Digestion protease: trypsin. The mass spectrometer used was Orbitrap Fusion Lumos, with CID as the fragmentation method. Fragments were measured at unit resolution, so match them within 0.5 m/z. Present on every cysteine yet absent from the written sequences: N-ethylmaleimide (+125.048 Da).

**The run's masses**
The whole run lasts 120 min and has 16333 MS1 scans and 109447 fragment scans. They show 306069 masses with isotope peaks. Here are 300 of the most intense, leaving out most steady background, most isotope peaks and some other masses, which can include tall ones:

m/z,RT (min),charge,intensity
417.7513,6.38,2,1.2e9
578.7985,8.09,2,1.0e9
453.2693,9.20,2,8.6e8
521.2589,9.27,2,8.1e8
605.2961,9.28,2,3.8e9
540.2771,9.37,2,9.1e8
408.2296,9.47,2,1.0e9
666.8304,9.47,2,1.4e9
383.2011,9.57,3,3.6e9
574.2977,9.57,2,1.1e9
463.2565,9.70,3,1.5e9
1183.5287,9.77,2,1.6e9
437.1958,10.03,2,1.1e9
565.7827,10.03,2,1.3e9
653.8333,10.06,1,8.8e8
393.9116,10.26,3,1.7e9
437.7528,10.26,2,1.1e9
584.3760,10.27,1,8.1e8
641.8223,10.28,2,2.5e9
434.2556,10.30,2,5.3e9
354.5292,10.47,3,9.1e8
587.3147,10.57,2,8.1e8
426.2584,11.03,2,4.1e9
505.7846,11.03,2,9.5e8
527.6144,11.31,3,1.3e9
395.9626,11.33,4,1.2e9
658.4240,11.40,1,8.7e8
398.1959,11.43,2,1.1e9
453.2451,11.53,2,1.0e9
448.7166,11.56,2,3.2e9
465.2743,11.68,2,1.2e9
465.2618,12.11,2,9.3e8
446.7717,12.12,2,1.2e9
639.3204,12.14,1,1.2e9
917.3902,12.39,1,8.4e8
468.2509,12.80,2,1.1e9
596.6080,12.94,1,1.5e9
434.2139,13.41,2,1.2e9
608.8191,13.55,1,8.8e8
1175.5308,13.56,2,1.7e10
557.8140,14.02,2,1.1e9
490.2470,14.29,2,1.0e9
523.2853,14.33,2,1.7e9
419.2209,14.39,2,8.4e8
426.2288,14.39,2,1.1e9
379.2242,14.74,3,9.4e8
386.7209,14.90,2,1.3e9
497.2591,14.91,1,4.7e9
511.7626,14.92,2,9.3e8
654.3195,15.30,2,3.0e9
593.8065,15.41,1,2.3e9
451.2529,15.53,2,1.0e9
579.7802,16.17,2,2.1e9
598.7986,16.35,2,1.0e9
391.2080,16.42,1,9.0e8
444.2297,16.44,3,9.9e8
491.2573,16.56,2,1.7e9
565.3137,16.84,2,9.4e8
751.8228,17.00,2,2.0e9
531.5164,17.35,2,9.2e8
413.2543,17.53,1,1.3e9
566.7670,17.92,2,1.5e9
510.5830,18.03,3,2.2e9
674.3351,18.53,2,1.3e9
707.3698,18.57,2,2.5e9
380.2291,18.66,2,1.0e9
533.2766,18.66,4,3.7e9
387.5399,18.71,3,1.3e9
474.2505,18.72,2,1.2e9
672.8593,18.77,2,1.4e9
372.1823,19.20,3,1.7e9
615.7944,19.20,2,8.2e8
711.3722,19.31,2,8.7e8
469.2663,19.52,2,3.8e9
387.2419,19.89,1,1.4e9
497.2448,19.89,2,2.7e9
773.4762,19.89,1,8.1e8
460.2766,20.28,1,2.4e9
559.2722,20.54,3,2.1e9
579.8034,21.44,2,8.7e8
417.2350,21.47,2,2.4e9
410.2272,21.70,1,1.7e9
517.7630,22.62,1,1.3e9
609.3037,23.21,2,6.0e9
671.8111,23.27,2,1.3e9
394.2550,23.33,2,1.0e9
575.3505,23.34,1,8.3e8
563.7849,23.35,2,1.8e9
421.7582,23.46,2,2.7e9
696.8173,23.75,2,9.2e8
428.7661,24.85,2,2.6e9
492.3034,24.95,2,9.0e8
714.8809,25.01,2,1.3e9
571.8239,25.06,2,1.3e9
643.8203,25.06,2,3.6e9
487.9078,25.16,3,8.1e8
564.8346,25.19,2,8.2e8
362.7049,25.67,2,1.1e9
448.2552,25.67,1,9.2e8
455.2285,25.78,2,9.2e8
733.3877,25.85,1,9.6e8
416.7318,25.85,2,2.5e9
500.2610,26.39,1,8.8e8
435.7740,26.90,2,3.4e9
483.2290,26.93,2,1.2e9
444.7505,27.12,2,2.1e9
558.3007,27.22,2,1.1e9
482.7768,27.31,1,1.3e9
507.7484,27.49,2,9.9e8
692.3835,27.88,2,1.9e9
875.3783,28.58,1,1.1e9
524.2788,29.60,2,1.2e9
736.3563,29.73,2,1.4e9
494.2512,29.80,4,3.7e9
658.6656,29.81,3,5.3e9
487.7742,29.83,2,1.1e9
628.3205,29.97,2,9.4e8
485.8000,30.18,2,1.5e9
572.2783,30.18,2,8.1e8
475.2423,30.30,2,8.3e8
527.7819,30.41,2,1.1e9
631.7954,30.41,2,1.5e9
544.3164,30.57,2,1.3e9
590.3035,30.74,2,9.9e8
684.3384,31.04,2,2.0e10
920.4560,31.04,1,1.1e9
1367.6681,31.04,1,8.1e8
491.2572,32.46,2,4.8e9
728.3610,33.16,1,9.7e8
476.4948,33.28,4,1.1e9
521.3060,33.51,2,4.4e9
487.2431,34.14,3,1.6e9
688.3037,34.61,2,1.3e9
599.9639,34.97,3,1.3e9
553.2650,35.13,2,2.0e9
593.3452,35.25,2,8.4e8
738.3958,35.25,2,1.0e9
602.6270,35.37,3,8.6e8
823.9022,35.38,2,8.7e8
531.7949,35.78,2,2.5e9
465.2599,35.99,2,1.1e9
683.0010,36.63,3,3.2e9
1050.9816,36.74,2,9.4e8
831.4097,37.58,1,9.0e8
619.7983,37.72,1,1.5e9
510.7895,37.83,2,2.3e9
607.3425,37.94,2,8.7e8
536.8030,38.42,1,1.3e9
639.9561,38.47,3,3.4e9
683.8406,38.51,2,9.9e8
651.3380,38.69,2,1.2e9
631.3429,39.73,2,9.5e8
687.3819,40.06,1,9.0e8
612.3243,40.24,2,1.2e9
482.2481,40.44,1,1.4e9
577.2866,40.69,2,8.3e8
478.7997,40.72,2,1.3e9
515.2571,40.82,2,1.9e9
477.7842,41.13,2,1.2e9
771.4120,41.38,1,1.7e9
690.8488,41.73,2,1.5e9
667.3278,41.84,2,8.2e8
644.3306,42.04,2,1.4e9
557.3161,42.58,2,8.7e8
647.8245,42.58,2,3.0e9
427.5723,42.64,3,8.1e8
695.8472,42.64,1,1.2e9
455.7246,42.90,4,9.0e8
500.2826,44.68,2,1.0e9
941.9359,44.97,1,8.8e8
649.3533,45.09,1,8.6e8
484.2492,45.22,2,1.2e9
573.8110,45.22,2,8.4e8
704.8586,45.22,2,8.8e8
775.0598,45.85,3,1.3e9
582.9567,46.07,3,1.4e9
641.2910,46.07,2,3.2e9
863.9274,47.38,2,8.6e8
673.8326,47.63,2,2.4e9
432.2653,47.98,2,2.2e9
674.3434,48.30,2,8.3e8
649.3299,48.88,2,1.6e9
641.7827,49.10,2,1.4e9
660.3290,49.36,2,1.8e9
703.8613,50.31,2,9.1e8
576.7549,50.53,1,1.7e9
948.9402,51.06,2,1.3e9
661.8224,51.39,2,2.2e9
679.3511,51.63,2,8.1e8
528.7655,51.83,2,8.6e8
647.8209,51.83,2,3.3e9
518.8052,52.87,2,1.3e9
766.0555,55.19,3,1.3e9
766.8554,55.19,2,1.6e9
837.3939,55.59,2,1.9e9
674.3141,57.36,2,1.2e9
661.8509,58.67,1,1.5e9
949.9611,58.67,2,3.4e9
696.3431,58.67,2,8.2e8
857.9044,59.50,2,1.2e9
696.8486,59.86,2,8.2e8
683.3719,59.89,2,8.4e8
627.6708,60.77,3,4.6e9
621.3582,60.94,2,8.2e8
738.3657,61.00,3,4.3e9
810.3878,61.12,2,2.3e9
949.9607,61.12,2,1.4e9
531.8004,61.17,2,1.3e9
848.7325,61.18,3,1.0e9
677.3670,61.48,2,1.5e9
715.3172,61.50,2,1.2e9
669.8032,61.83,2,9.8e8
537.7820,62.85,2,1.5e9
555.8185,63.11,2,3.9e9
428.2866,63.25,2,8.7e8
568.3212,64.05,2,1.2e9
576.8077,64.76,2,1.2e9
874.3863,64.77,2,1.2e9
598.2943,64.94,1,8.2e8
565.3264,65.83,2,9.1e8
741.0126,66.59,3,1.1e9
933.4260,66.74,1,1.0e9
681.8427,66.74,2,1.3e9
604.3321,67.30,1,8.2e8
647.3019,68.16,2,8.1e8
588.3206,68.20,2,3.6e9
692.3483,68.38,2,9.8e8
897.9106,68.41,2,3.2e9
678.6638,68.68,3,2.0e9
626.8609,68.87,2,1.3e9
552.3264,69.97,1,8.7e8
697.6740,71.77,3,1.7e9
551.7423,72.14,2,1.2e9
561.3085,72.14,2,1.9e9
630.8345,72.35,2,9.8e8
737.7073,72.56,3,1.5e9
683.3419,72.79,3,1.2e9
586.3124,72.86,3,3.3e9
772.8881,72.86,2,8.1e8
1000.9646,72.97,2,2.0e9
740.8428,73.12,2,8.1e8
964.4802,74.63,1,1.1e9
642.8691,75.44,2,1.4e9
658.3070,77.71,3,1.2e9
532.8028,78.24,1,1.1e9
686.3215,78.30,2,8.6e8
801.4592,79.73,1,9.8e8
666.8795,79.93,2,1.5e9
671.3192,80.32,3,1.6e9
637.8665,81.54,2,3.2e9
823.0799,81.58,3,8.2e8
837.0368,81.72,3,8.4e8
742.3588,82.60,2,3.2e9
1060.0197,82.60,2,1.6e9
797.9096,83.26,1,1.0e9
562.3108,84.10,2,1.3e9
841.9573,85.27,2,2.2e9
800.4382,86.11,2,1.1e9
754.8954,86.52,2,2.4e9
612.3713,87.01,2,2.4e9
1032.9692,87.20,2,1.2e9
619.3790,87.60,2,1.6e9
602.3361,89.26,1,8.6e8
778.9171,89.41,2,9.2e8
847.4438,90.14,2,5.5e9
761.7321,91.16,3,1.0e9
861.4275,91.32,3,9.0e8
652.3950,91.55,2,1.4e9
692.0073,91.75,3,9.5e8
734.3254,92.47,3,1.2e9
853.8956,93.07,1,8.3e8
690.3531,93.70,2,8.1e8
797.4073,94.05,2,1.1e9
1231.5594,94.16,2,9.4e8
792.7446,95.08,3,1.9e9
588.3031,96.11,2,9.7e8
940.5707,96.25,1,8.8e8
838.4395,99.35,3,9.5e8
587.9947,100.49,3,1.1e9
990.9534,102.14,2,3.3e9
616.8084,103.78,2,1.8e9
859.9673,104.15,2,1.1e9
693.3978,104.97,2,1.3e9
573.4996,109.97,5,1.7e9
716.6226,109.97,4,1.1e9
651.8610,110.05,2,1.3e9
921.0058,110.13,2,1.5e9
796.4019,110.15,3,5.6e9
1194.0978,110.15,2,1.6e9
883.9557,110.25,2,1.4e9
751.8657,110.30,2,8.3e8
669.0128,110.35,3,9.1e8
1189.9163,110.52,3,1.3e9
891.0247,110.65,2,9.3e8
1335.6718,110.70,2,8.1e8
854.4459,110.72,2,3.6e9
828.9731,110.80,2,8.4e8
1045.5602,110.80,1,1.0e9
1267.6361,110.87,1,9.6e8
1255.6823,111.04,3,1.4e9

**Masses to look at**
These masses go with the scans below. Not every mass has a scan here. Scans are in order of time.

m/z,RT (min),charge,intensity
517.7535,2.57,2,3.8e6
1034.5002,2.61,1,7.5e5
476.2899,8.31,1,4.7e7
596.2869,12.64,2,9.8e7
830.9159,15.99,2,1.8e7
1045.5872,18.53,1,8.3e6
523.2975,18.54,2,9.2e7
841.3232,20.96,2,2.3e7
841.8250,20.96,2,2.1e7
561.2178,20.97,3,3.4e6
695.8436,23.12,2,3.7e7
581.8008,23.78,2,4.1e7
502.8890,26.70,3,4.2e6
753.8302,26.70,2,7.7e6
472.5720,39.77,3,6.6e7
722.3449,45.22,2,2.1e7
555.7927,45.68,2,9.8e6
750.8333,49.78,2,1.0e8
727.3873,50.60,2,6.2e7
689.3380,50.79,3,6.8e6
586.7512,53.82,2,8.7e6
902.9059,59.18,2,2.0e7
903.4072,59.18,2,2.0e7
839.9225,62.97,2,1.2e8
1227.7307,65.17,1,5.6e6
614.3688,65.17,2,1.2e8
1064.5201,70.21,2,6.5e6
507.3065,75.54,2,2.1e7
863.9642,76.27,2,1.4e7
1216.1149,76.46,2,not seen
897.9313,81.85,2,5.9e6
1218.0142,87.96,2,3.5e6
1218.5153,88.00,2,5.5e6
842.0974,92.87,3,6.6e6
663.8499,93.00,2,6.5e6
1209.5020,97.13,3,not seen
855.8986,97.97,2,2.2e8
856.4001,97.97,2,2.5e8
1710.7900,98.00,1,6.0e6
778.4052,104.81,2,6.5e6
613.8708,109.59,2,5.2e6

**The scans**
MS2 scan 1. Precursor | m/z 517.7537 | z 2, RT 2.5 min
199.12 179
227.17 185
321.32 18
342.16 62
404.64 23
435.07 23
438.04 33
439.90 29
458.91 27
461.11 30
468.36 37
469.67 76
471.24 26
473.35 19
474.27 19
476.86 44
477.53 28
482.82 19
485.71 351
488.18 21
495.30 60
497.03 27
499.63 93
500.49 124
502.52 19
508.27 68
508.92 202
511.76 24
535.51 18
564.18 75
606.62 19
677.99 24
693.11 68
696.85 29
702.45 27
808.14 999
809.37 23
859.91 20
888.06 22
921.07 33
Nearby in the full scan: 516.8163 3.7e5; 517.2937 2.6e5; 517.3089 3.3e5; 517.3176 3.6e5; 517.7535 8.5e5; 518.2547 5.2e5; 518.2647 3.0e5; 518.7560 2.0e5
Assignments:
- y_4, 435.07
- y_5, 564.18
- y_6, 693.11
- y_7, 808.14
- y_7(2+), 404.64
- y_8(2+), 461.11
- b_2, 227.17
- b_3, 342.16
- b_4, 471.24
- a_2, 199.12
- prec-18(2+), 508.92
Likeliest peptide: LLDEENSSK, 98%

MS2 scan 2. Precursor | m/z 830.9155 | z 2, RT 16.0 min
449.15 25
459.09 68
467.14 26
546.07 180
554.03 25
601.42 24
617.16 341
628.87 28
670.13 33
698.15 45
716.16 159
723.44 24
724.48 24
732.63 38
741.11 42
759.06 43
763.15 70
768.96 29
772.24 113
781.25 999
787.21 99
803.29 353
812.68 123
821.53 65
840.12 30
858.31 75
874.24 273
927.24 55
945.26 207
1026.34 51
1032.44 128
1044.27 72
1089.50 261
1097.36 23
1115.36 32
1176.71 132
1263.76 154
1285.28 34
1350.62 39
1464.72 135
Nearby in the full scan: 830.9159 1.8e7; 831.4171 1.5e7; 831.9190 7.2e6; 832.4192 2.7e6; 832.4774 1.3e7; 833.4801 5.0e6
Assignments:
- y_4, 459.09
- y_5, 546.07
- y_6, 617.16
- y_8, 803.29
- y_9, 874.24
- y_11, 1032.44
- y_12, 1089.50
- y_13, 1176.71
- y_14, 1263.76
- y_15, 1350.62
- y_17, 1464.72
- y_17(2+), 732.63
- y_18(2+), 781.25
- b_10, 787.21
- b_11, 858.31
- b_13, 1044.27
- b_14, 1115.36
- y_18-18(2+), 772.24
- b_6-18, 467.14
- b_7-18, 554.03
- b_11-18, 840.12
- b_13-18, 1026.34
- b_14-18, 1097.36
- y_7 or b_9, 716.16
- b_12 or y_10, 945.26
Likeliest peptide: VPGGSSSGSAASVASGQVR, 99%

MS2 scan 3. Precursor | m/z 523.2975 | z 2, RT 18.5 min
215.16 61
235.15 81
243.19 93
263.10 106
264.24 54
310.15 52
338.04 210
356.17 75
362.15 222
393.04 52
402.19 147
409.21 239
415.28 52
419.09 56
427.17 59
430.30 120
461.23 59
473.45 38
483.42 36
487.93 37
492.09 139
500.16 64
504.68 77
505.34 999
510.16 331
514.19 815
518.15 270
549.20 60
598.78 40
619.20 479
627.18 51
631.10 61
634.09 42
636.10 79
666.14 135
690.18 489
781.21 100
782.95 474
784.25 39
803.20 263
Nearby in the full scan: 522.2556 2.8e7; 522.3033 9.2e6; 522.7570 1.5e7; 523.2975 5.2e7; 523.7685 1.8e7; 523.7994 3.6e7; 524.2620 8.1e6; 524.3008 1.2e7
Assignments:
- y_3, 362.15
- y_4, 461.23
- y_5, 518.15
- y_6, 619.20
- y_6(2+), 310.15
- y_7, 690.18
- y_8, 803.20
- y_8(2+), 402.19
- b_2, 243.19
- b_3, 356.17
- b_4, 427.17
- b_3-18, 338.04
- b_4-18, 409.21
- b_5-18, 510.16
- b_7-18, 666.14
- b_8-17, 781.21
- a_2, 215.16
- prec-18(2+), 514.19
Likeliest peptide: EIIATGVNTK, 99%

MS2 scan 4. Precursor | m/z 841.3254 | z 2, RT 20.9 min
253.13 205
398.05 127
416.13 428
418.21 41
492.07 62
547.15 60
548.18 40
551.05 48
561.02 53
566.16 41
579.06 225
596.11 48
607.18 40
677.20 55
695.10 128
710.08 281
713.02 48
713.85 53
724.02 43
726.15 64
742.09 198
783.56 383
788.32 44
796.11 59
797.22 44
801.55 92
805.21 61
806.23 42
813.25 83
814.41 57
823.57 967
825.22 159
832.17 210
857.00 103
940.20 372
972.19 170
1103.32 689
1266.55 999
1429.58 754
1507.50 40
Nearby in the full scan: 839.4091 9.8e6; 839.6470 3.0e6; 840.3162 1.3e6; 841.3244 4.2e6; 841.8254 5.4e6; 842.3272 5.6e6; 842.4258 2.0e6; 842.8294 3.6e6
Assignments:
- y_3, 418.21
- y_4, 547.15
- y_5, 710.08
- y_6, 825.22
- y_7, 940.20
- y_8, 1103.32
- y_9, 1266.55
- y_10, 1429.58
- y_11(2+), 783.56
- b_2, 253.13
- b_3, 416.13
- b_4, 579.06
- b_5, 742.09
- b_6, 857.00
- b_7, 972.19
- b_11, 1507.50
- b_3-18, 398.05
- b_4-18, 561.02
- b_5-18, 724.02
- a_4, 551.05
- prec-18(2+), 832.17
Likeliest peptide: DHYYYDDYENER, 99%

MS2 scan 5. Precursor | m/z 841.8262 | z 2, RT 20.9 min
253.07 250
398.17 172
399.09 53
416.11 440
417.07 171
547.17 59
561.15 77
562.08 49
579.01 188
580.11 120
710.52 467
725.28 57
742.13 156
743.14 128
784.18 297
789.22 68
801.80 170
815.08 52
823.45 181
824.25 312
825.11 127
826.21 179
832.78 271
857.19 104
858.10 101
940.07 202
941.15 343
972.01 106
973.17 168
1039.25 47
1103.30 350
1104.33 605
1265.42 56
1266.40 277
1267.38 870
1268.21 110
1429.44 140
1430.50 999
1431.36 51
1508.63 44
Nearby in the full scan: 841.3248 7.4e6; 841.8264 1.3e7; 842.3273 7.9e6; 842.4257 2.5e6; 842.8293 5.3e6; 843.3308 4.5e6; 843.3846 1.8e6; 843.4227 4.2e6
Assignments:
- y_4, 547.17
- y_5, 710.52
- y_7, 940.07
- y_8, 1103.30
- y_9, 1266.40
- y_10, 1429.44
- y_11(2+), 784.18
- b_2, 253.07
- b_3, 416.11
- b_4, 579.01
- b_5, 742.13
- b_6, 857.19
- b_7, 972.01
- b_3-18, 398.17
- b_4-18, 561.15
- b_5-17, 725.28
- b_3-18 iso1, 399.09
- b_3 iso1, 417.07
Likeliest peptide: DHYYYDDYENER with an M+1 precursor, 99%

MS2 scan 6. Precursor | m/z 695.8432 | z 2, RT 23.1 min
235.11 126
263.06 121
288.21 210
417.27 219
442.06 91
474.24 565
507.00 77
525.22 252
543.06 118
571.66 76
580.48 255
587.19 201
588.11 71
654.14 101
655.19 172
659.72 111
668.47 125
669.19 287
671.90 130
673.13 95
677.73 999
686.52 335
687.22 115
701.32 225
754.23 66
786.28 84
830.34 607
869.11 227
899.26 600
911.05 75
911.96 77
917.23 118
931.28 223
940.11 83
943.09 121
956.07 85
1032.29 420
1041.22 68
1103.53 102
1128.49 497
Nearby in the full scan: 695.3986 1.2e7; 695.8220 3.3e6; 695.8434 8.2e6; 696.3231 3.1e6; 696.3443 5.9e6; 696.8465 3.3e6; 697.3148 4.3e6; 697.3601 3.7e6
Assignments:
- y_2, 288.21
- y_3, 417.27
- y_4, 474.24
- y_5, 587.19
- y_6, 701.32
- y_7, 830.34
- y_8, 931.28
- y_9, 1032.29
- b_8, 917.23
- b_10, 1103.53
- y_10-18(2+), 571.66
- b_4-18, 442.06
- b_5-18, 543.06
- b_7-18, 786.28
- b_8-18, 899.26
- prec-18(2+), 686.52
- y_5 iso1, 588.11
Likeliest peptide: ETQTTENLGELR, 99%

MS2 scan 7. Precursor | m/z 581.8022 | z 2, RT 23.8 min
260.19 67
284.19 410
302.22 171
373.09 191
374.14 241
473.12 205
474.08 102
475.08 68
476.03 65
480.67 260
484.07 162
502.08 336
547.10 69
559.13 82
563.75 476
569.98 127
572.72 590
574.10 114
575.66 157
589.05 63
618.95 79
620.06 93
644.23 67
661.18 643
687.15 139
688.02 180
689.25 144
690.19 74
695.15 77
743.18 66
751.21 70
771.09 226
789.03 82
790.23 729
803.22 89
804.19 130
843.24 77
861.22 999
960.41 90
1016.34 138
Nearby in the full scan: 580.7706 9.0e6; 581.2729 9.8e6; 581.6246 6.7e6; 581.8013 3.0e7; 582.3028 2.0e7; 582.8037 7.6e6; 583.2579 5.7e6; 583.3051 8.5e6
Assignments:
- y_2, 260.19
- y_3, 374.14
- y_4, 473.12
- y_5, 574.10
- y_6, 661.18
- y_7, 790.23
- y_8, 861.22
- y_9, 960.41
- y_9(2+), 480.67
- b_3, 302.22
- b_4, 373.09
- b_5, 502.08
- b_6, 589.05
- b_8, 789.03
- b_10, 1016.34
- y_6-17, 644.23
- y_8-18, 843.24
- b_5-18, 484.07
- b_8-18, 771.09
- prec-18(2+), 572.72
Likeliest peptide: DSVAESTVNLK, 99%

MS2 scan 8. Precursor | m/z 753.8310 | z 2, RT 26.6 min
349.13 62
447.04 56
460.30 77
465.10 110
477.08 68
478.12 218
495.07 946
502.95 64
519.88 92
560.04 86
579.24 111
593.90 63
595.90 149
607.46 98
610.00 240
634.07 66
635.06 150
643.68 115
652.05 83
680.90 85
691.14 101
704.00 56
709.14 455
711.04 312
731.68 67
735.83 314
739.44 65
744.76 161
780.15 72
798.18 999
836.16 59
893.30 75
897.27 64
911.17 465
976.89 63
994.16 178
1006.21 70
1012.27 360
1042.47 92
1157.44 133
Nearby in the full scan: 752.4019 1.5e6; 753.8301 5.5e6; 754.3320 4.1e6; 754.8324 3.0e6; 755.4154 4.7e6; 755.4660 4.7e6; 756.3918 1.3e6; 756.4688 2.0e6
Assignments:
- y_4, 495.07
- y_5, 610.00
- y_6, 711.04
- y_7, 798.18
- y_8, 911.17
- y_9, 1042.47
- y_10, 1157.44
- y_10(2+), 579.24
- y_11(2+), 643.68
- b_4, 465.10
- b_5, 595.90
- b_6, 709.14
- b_8, 897.27
- b_9, 1012.27
- b_12(2+), 680.90
- y_4-18, 477.08
- y_4-17, 478.12
- y_7-18, 780.15
- y_8-18, 893.30
- b_4-18, 447.04
- b_6-18, 691.14
- b_9-18, 994.16
- prec-18(2+), 744.76
Likeliest peptide: GYEDMLSTDPNHK, 99%

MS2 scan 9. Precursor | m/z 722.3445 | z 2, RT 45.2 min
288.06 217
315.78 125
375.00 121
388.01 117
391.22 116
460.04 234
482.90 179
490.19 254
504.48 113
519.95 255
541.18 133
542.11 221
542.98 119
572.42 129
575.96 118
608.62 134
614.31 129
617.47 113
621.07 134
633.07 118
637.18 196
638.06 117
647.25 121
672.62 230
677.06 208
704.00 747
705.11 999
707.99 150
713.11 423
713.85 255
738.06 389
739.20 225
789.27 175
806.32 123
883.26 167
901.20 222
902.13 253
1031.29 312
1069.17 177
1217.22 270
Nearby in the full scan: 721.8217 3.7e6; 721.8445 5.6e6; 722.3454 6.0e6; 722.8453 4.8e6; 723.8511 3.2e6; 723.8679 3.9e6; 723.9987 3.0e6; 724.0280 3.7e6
Assignments:
- y_3, 375.00
- y_4, 490.19
- y_5, 637.18
- y_6, 738.06
- y_7, 901.20
- y_10(2+), 608.62
- b_5, 542.11
- b_6, 705.11
- b_7, 806.32
- y_7-18, 883.26
- prec-18(2+), 713.11
- y_6 iso1, 739.20
Likeliest peptide: LIDAEYTFDNNK with an M+1 precursor, 99%

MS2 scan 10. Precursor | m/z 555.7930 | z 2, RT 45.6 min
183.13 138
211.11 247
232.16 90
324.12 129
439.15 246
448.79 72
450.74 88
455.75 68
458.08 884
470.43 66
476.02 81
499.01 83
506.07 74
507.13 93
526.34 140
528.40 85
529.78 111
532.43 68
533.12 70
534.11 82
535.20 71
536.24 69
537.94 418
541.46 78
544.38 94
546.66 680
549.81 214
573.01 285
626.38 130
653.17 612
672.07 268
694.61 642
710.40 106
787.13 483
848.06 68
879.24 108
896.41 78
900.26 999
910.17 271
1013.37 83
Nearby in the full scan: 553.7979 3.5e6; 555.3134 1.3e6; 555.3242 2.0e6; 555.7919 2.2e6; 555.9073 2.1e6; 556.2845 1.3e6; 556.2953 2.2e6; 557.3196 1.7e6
Assignments:
- y_2, 232.16
- y_4, 458.08
- y_5, 573.01
- y_6, 672.07
- y_7, 787.13
- y_8, 900.26
- y_8(2+), 450.74
- y_9, 1013.37
- y_9(2+), 507.13
- b_2, 211.11
- b_3, 324.12
- b_4, 439.15
- b_5, 537.94
- b_6, 653.17
- b_8, 879.24
- a_2, 183.13
- prec-18(2+), 546.66
Likeliest peptide: PLLDVDPEGR, 99%

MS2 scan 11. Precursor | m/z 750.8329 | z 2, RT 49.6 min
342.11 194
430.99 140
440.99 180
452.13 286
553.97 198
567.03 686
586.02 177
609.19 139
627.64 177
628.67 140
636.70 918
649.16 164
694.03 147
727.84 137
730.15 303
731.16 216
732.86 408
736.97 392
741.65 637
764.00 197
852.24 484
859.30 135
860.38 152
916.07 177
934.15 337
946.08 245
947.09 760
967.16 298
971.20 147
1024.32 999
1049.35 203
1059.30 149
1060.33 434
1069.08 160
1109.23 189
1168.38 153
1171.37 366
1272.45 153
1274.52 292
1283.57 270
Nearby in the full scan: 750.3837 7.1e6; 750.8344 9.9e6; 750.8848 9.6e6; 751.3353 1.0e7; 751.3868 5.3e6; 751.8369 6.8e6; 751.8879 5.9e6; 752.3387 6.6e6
Assignments:
- y_3, 452.13
- y_4, 567.03
- y_6, 736.97
- y_7, 852.24
- y_8, 967.16
- y_9, 1024.32
- y_10, 1171.37
- y_10(2+), 586.02
- y_11, 1272.45
- y_11(2+), 636.70
- y_12(2+), 694.03
- b_6, 649.16
- b_7, 764.00
- b_9, 934.15
- b_10, 1049.35
- prec-18(2+), 741.65
Likeliest peptide: IDTFGDDGLDYNR, 99%

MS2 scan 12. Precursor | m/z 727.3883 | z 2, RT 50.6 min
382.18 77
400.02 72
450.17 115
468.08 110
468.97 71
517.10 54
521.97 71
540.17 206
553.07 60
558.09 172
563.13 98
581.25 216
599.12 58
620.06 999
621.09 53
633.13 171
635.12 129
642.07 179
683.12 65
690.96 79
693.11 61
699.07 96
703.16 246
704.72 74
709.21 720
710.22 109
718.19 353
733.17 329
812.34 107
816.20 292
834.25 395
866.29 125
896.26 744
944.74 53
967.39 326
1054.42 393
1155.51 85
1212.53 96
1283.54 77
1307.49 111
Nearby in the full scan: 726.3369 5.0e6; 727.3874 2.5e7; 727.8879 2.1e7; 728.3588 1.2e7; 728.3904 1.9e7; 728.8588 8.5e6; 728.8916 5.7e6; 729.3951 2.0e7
Assignments:
- y_5, 620.06
- y_6, 733.17
- y_7, 896.26
- y_8, 967.39
- y_9, 1054.42
- y_10, 1155.51
- y_11, 1212.53
- y_12, 1283.54
- y_12(2+), 642.07
- b_5, 400.02
- b_7, 558.09
- b_9, 834.25
- b_13, 1307.49
- y_12-18(2+), 633.13
- b_5-18, 382.18
- b_7-18, 540.17
- b_8-18, 703.16
- b_9-18, 816.20
- a_8, 693.11
- prec-18(2+), 718.19
- y_5 iso1, 621.09
Likeliest peptide: VAAGTSAYLPNYVK, 99%

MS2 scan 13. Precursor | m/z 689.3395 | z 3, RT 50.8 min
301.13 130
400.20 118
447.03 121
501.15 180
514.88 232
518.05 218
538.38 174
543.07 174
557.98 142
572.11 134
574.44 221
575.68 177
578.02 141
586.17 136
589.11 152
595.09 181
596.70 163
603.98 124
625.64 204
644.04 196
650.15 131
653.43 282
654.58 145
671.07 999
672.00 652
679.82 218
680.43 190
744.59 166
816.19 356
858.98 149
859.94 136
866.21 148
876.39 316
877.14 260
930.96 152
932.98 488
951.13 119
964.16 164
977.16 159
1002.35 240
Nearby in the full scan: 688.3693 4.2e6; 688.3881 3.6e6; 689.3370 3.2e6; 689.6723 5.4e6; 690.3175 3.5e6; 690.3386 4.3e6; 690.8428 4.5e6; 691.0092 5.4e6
Assignments: none
Likeliest peptide: unidentified

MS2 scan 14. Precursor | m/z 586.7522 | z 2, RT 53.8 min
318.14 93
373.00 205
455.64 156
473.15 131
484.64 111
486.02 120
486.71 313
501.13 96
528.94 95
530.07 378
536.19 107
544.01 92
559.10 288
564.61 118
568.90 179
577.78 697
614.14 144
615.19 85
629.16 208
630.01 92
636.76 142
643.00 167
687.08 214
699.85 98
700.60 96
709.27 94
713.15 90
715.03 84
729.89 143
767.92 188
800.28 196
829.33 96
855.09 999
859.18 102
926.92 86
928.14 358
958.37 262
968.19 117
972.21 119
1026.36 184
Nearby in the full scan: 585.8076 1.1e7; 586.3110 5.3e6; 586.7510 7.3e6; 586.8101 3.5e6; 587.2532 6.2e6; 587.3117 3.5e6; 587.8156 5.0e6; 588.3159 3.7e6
Assignments:
- y_6, 767.92
- y_7, 855.09
- y_8, 968.19
- y_8(2+), 484.64
- b_3, 318.14
- b_5, 536.19
- b_9, 1026.36
- prec-18(2+), 577.78
Likeliest peptide: FGISMEDMDK, 75% or something else, 25%

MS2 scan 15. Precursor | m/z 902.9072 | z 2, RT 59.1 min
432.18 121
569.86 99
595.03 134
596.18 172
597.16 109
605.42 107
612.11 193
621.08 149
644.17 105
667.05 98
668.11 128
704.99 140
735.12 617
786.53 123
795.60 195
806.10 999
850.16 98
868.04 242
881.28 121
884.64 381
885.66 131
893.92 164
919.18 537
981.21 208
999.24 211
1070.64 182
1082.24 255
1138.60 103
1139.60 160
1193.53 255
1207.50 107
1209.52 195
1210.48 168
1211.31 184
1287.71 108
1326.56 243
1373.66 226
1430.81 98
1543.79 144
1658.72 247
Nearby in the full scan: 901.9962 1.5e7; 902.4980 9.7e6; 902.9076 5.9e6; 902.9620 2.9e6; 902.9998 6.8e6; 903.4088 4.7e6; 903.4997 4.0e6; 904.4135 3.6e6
Assignments:
- y_5, 621.08
- y_6, 735.12
- y_7, 806.10
- y_8, 919.18
- y_9, 1082.24
- y_10, 1211.31
- y_13(2+), 795.60
- b_8, 999.24
- b_6-18, 704.99
- b_8-18, 981.21
- prec-18(2+), 893.92
Likeliest peptide: ITTYDEYLANDEMAR, 99%

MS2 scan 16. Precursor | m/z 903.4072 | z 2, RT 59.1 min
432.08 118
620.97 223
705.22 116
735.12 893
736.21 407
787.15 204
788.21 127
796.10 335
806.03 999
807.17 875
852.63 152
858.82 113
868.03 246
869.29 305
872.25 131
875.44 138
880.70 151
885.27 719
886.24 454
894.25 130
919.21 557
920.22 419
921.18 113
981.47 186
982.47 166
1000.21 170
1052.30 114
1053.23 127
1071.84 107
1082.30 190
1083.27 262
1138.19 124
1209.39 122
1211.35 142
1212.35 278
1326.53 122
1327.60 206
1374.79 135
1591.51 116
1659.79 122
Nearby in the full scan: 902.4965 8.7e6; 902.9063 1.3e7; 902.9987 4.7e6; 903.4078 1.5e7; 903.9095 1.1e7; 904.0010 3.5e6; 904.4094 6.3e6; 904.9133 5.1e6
Assignments:
- y_5, 620.97
- y_6, 735.12
- y_7, 806.03
- y_8, 919.21
- y_9, 1082.30
- y_10, 1211.35
- y_11, 1326.53
- y_13(2+), 796.10
- b_6-18, 705.22
- b_9-18, 1052.30
- y_6 iso1, 736.21
- y_8 iso1, 920.22
Likeliest peptide: ITTYDEYLANDEMAR with an M+1 precursor, 99%

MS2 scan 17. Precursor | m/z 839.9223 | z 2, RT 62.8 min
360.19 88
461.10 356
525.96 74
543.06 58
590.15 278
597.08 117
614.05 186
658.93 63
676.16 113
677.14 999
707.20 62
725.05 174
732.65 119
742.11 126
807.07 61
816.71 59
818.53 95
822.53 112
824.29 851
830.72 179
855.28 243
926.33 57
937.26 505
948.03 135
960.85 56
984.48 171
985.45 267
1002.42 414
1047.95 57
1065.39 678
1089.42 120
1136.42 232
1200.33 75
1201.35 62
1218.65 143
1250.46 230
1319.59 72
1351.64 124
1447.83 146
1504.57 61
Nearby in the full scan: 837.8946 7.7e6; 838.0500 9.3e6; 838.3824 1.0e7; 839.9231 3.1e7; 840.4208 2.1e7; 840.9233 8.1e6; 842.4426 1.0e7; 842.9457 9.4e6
Assignments:
- y_3, 360.19
- y_4, 461.10
- y_5, 590.15
- y_6, 677.14
- y_7, 824.29
- y_8, 937.26
- y_9, 1065.39
- y_10, 1136.42
- y_11, 1250.46
- y_12, 1351.64
- y_12(2+), 676.16
- y_13(2+), 732.65
- b_5, 543.06
- b_6, 614.05
- b_7, 742.11
- b_8, 855.28
- b_9, 1002.42
- b_10, 1089.42
- b_11, 1218.65
- b_12, 1319.59
- b_14, 1504.57
- b_6-17, 597.08
- b_9-18, 984.48
- b_9-17, 985.45
- b_11-18, 1200.33
- prec-18(2+), 830.72
Likeliest peptide: VDITNAQLFSETQGR, 99%

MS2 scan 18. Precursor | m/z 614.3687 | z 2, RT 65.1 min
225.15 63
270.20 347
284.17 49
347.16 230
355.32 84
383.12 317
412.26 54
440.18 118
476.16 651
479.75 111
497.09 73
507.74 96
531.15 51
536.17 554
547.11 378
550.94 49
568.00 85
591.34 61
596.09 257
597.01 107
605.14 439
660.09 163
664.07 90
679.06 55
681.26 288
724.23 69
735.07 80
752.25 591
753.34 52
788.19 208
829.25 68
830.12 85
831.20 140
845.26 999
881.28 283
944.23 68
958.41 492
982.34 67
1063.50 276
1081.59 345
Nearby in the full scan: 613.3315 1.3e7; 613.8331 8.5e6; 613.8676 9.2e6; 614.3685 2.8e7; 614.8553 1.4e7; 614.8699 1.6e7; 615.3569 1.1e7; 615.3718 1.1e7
Assignments:
- y_3, 347.16
- y_4, 476.16
- y_5, 547.11
- y_6, 660.09
- y_7, 788.19
- y_8, 845.26
- y_9, 958.41
- y_9(2+), 479.75
- y_10(2+), 536.17
- b_3, 270.20
- b_4, 383.12
- b_5, 440.18
- b_6, 568.00
- b_7, 681.26
- b_8, 752.25
- b_9, 881.28
- b_10, 982.34
- b_11, 1081.59
- b_7-17, 664.07
- b_11-18, 1063.50
- a_5, 412.26
- a_8, 724.23
- prec-18(2+), 605.14
- b_8 iso1, 753.34
Likeliest peptide: GVIIGQLAETVK, 99%

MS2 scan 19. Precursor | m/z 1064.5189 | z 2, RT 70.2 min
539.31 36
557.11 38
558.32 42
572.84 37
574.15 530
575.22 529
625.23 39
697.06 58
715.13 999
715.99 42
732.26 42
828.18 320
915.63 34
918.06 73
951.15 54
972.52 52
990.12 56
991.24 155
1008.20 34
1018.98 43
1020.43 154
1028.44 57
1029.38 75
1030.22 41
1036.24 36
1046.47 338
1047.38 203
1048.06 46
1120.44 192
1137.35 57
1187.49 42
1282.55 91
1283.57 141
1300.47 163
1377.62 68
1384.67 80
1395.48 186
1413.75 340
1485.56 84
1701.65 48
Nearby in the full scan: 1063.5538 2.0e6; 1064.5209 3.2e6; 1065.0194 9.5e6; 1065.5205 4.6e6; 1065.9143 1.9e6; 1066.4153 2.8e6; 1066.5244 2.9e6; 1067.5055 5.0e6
Assignments:
- y_6, 715.13
- y_7, 828.18
- y_8, 991.24
- y_9, 1120.44
- y_10, 1283.57
- y_11, 1384.67
- y_12, 1485.56
- y_14, 1701.65
- b_10, 1137.35
- b_11, 1300.47
- b_12, 1413.75
- b_6-18, 625.23
- b_11-18, 1282.55
- b_12-18, 1395.48
- y_6 iso1, 715.99
Likeliest peptide: IIAESETTYEYLPQDVEK, 99%

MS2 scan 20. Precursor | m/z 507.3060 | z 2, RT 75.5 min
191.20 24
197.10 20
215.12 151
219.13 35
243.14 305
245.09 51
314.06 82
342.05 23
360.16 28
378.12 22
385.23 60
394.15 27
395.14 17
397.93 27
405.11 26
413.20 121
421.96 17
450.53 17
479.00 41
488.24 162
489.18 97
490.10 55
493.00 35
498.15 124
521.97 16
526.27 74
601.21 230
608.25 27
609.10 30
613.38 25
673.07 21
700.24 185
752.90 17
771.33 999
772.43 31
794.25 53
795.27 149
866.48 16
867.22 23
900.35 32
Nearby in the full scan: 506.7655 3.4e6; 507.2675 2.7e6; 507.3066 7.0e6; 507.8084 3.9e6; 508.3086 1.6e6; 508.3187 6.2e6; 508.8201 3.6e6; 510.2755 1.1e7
Assignments:
- y_4, 488.24
- y_5, 601.21
- y_6, 700.24
- y_7, 771.33
- y_8, 900.35
- b_2, 243.14
- b_3, 314.06
- b_4, 413.20
- b_5, 526.27
- b_8, 867.22
- a_2, 215.12
- a_4, 385.23
- prec-18(2+), 498.15
- y_7 iso1, 772.43
Likeliest peptide: LEAVLPLMK, 99%

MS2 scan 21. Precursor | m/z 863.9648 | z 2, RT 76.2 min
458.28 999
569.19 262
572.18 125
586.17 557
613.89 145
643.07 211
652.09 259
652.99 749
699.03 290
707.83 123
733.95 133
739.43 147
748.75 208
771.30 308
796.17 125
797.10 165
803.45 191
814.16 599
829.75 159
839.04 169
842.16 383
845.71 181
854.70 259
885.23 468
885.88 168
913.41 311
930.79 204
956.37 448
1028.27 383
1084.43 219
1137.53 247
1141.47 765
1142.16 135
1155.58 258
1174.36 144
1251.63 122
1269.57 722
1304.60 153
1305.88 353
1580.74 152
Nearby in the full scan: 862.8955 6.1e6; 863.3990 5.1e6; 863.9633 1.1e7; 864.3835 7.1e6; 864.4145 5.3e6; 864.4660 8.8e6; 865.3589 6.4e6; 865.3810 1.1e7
Assignments:
- y_4, 458.28
- y_5, 586.17
- y_7, 814.16
- y_8, 885.23
- y_9, 956.37
- y_10, 1084.43
- y_11, 1155.58
- b_5, 572.18
- b_6, 643.07
- b_7, 771.30
- b_8, 842.16
- b_9, 913.41
- b_10, 1028.27
- b_11, 1141.47
- b_12, 1269.57
- b_15, 1580.74
- y_7-18, 796.17
- y_11-18, 1137.53
- y_5-17 or y_11-18(2+), 569.19
- y_6 or y_13(2+), 699.03
- y_12-17 or b_12-18, 1251.63
- prec-18(2+), 854.70
Likeliest peptide: TDIEIAQAADIQPITK, 99%

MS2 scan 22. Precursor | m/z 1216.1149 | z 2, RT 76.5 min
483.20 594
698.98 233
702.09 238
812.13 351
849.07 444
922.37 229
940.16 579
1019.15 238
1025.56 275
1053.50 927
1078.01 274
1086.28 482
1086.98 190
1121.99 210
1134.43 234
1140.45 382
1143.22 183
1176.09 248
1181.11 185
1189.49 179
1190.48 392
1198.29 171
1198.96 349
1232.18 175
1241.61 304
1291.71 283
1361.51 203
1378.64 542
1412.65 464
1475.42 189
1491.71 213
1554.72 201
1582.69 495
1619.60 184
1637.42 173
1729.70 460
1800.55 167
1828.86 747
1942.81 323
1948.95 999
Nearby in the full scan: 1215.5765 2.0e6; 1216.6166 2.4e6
Assignments:
- y_6, 702.09
- y_7, 849.07
- y_9, 1019.15
- y_11, 1190.48
- y_12, 1291.71
- y_13, 1378.64
- y_14, 1491.71
- y_15, 1619.60
- y_18, 1948.95
- b_4, 483.20
- b_6, 698.98
- b_7, 812.13
- b_8, 940.16
- b_9, 1053.50
- b_10, 1140.45
- b_11, 1241.61
- b_13, 1412.65
- b_15, 1582.69
- b_16, 1729.70
- b_17, 1828.86
- b_18, 1942.81
- b_21(2+), 1143.22
- y_13-17, 1361.51
- b_8-18, 922.37
- a_9, 1025.56
- a_15, 1554.72
Likeliest peptide: NRPDSELQLSTGNGLFVNNDLK, 99%

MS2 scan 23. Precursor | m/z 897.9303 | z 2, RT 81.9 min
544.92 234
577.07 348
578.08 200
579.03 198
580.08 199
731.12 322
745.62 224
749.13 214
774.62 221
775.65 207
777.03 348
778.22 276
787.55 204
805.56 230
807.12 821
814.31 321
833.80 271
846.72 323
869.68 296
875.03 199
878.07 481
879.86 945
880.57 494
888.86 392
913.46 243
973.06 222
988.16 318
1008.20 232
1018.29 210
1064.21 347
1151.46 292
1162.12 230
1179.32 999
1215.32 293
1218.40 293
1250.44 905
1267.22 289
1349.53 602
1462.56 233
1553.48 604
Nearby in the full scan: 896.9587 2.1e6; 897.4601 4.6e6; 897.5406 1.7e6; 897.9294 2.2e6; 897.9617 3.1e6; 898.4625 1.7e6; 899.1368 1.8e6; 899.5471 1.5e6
Assignments:
- y_7, 807.12
- y_8, 878.07
- y_9, 1064.21
- y_10, 1179.32
- y_11, 1250.44
- y_12, 1349.53
- y_13(2+), 749.13
- y_14, 1553.48
- y_14(2+), 777.03
- b_5, 544.92
- b_7, 731.12
- b_9, 988.16
- prec-18(2+), 888.86
Likeliest peptide: LQGFVADWASEDEISK, 99%

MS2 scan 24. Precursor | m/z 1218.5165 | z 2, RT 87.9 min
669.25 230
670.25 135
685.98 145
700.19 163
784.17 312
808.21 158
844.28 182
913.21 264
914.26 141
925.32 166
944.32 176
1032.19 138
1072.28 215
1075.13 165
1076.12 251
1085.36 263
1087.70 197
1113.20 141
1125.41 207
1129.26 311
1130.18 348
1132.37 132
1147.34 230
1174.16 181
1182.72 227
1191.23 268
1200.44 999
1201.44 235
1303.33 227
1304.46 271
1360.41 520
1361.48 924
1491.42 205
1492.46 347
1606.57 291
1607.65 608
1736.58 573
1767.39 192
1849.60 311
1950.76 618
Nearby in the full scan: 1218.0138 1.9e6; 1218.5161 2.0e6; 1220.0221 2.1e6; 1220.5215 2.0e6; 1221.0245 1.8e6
Assignments:
- y_5, 669.25
- y_6, 784.17
- y_7, 913.21
- y_9, 1129.26
- y_11, 1303.33
- y_12, 1360.41
- y_13, 1491.42
- y_14, 1606.57
- b_6, 700.19
- b_8, 944.32
- b_10, 1132.37
- y_7 iso1, 914.26
Likeliest peptide: DQEITLEDMGSSSEEDSYIMR with an M+1 precursor, 99%

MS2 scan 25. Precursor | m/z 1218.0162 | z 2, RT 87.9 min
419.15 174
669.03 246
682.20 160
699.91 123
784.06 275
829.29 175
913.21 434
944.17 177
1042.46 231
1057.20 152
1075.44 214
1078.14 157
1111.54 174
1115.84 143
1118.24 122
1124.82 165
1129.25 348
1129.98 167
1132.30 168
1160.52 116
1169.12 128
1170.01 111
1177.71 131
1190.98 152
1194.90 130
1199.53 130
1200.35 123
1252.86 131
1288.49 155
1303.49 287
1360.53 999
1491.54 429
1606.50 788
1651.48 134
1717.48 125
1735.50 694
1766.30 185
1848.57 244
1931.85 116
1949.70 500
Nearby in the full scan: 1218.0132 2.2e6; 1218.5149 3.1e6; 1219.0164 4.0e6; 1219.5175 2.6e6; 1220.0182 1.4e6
Assignments:
- y_3, 419.15
- y_5, 669.03
- y_6, 784.06
- y_7, 913.21
- y_8, 1042.46
- y_9, 1129.25
- y_11, 1303.49
- y_12, 1360.53
- y_13, 1491.54
- y_14, 1606.50
- y_15, 1735.50
- y_16, 1848.57
- y_17, 1949.70
- y_20(2+), 1160.52
- b_7, 829.29
- b_8, 944.17
- b_9, 1075.44
- b_10, 1132.30
- b_15, 1651.48
- y_15-18, 1717.48
- b_6-18, 682.20
- b_9-18, 1057.20
- b_12-18, 1288.49
Likeliest peptide: DQEITLEDMGSSSEEDSYIMR, 99%

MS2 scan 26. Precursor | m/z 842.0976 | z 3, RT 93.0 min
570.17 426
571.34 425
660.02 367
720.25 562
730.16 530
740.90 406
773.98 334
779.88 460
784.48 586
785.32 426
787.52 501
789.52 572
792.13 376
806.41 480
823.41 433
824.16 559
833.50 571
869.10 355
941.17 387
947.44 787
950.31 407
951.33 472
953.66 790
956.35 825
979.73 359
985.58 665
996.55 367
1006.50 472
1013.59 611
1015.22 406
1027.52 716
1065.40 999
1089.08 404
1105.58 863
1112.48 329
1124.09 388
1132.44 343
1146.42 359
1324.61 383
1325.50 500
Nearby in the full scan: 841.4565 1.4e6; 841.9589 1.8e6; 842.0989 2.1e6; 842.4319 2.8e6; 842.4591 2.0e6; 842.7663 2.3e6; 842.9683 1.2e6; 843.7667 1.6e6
Assignments:
- y_8, 951.33
- y_9, 1065.40
- y_17(2+), 956.35
- y_18(2+), 1013.59
- y_20(2+), 1105.58
- b_15(2+), 787.52
- b_20(2+), 1089.08
- b_21(2+), 1146.42
Likeliest peptide: VSQAINDALHSPLLNNNDIFNSK, 90%

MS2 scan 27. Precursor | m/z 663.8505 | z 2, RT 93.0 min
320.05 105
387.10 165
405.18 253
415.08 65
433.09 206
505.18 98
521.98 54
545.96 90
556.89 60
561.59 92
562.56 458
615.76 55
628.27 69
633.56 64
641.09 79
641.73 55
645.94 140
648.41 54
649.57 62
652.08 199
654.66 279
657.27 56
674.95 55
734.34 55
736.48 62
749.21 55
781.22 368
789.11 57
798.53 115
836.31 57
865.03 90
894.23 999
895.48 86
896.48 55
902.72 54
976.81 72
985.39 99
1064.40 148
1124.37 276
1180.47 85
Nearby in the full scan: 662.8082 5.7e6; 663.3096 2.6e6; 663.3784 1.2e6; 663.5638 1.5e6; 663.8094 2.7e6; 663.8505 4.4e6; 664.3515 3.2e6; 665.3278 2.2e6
Assignments:
- y_5, 505.18
- y_6, 652.08
- y_7, 781.22
- y_8, 894.23
- y_10, 1064.40
- b_3, 320.05
- b_4, 433.09
- b_5, 545.96
- b_11, 1180.47
- b_4-18, 415.08
- b_6-18, 657.27
- a_4, 405.18
- prec-18(2+), 654.66
Likeliest peptide: FDGIIEFSALSK, 99%

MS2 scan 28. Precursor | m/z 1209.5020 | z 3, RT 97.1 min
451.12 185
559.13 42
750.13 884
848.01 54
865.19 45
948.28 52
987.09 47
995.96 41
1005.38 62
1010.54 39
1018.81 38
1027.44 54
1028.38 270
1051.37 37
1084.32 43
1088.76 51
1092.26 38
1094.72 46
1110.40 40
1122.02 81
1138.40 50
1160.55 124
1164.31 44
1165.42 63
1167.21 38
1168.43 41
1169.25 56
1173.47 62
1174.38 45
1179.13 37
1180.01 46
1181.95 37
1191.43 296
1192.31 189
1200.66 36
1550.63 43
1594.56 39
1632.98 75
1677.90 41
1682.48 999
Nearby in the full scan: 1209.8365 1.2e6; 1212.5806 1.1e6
Assignments: none
Likeliest peptide: unknown

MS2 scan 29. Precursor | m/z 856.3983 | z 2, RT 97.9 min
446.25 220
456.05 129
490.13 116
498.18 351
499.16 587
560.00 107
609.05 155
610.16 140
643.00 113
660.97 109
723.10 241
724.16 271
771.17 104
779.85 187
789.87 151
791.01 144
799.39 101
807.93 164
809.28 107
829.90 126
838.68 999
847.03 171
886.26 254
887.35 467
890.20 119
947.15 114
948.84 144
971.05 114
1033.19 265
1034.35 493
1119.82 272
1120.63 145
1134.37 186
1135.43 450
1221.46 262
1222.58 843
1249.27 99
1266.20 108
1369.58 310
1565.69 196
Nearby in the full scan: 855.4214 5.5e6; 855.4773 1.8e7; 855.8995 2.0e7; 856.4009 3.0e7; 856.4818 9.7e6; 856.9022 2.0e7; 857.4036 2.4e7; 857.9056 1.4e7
Assignments:
- y_3, 446.25
- y_4, 609.05
- y_5, 724.16
- y_6, 887.35
- y_7, 1034.35
- y_8, 1135.43
- y_9, 1222.58
- y_10, 1369.58
- y_12(2+), 771.17
- y_13(2+), 799.39
- b_5, 490.13
- b_11, 1266.20
- b_13, 1565.69
- b_6-17, 560.00
- b_11-17, 1249.27
Likeliest peptide: NGGNFSTFYN(deam)YWIK, 90%

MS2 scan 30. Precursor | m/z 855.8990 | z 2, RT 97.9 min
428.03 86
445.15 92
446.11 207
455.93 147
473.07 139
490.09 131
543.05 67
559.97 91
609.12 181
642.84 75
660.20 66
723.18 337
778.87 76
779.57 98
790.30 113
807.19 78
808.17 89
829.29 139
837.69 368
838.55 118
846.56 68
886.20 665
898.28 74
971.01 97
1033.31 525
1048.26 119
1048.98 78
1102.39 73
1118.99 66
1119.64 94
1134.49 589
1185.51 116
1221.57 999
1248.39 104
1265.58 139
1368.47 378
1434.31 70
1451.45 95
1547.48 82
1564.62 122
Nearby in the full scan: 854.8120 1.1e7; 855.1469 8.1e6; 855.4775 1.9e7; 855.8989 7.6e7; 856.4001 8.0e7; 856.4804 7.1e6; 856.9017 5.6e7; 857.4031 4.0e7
Against scan 29, this peptide measures about 1.00 Da lighter. The peaks in common include that scan's b_5, y_3 and y_4.
Assignments:
- y_3, 446.11
- y_4, 609.12
- y_5, 723.18
- y_6, 886.20
- y_7, 1033.31
- y_8, 1134.49
- y_9, 1221.57
- y_10, 1368.47
- b_5, 490.09
- b_10, 1102.39
- b_11, 1265.58
- b_12, 1451.45
- b_13, 1564.62
- y_3-18, 428.03
- b_5-17, 473.07
- b_6-17, 559.97
- b_7-18, 660.20
- b_8-18, 807.19
- b_8-17, 808.17
- b_11-17, 1248.39
- b_12-17, 1434.31
- b_13-17, 1547.48
- prec-18(2+), 846.56
Likeliest peptide: NGGNFSTFYNYWIK, 99%

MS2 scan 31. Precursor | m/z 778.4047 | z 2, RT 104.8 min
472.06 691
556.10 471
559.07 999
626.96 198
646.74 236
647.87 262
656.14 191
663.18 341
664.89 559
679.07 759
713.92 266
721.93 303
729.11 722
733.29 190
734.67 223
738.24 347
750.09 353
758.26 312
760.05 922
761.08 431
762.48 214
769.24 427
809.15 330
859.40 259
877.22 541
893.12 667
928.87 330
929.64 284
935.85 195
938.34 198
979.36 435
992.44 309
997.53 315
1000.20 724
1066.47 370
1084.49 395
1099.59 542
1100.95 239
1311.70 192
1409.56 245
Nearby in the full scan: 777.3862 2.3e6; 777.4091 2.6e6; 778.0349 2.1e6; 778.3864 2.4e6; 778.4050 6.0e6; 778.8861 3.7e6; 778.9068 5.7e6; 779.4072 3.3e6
Assignments:
- y_3, 472.06
- y_4, 559.07
- y_6, 729.11
- y_9, 1000.20
- y_10, 1099.59
- y_13(2+), 721.93
- b_5, 556.10
- b_6, 626.96
- b_10, 997.53
- b_11, 1084.49
- b_13, 1409.56
- b_10-18, 979.36
- b_11-18, 1066.47
- prec-18(2+), 769.24
Likeliest peptide: LDDLVASIGLSPCK, 99%

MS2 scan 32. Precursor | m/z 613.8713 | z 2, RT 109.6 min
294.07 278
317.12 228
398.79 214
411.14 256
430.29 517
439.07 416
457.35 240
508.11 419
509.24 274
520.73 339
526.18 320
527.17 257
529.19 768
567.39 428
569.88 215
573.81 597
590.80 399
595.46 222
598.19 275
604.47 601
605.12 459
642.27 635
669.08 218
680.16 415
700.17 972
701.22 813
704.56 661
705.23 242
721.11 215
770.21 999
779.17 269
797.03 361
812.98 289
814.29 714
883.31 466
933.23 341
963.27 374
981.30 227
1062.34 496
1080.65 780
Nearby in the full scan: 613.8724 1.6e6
Assignments:
- y_3, 317.12
- y_4, 430.29
- y_5, 529.19
- y_6, 642.27
- y_7, 770.21
- y_8, 883.31
- b_4, 457.35
- b_9, 981.30
- b_10, 1080.65
- b_4-18, 439.07
- b_6-18, 680.16
- b_7-18, 779.17
- prec-18(2+), 604.47
Likeliest peptide: EDVIQIVLAVK, 99%

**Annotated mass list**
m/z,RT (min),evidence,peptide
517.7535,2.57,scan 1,LLDEENSSK
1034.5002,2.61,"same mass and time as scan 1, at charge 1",LLDEENSSK
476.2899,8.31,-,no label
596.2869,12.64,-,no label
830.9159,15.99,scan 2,VPGGSSSGSAASVASGQVR
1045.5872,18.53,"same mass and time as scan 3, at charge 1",EIIATGVNTK
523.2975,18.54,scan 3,EIIATGVNTK
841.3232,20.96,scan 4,DHYYYDDYENER
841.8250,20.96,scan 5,DHYYYDDYENER with an M+1 precursor
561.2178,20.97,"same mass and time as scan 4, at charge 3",DHYYYDDYENER
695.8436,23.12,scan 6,ETQTTENLGELR
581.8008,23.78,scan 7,DSVAESTVNLK
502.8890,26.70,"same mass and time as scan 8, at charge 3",GYEDMLSTDPNHK
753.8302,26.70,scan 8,GYEDMLSTDPNHK
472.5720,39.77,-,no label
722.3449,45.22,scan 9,LIDAEYTFDNNK with an M+1 precursor
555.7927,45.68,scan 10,PLLDVDPEGR
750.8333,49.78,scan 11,IDTFGDDGLDYNR
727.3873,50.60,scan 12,VAAGTSAYLPNYVK
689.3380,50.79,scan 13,no label
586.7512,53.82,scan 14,FGISMEDMDK (uncertain)
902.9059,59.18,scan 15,ITTYDEYLANDEMAR
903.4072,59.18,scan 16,ITTYDEYLANDEMAR with an M+1 precursor
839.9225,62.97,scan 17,VDITNAQLFSETQGR
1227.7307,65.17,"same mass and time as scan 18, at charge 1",GVIIGQLAETVK
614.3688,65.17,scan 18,GVIIGQLAETVK
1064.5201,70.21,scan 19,IIAESETTYEYLPQDVEK
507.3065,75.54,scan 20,LEAVLPLMK
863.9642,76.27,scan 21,TDIEIAQAADIQPITK
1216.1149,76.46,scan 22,NRPDSELQLSTGNGLFVNNDLK
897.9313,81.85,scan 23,LQGFVADWASEDEISK
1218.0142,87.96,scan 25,DQEITLEDMGSSSEEDSYIMR
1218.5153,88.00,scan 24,DQEITLEDMGSSSEEDSYIMR with an M+1 precursor
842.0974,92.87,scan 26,VSQAINDALHSPLLNNNDIFNSK
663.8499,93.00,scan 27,FDGIIEFSALSK
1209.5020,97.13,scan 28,no label
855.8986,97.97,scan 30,NGGNFSTFYNYWIK
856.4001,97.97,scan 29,NGGNFSTFYN(deam)YWIK
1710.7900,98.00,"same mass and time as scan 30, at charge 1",NGGNFSTFYNYWIK
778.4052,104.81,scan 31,LDDLVASIGLSPCK
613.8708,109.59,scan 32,EDVIQIVLAVK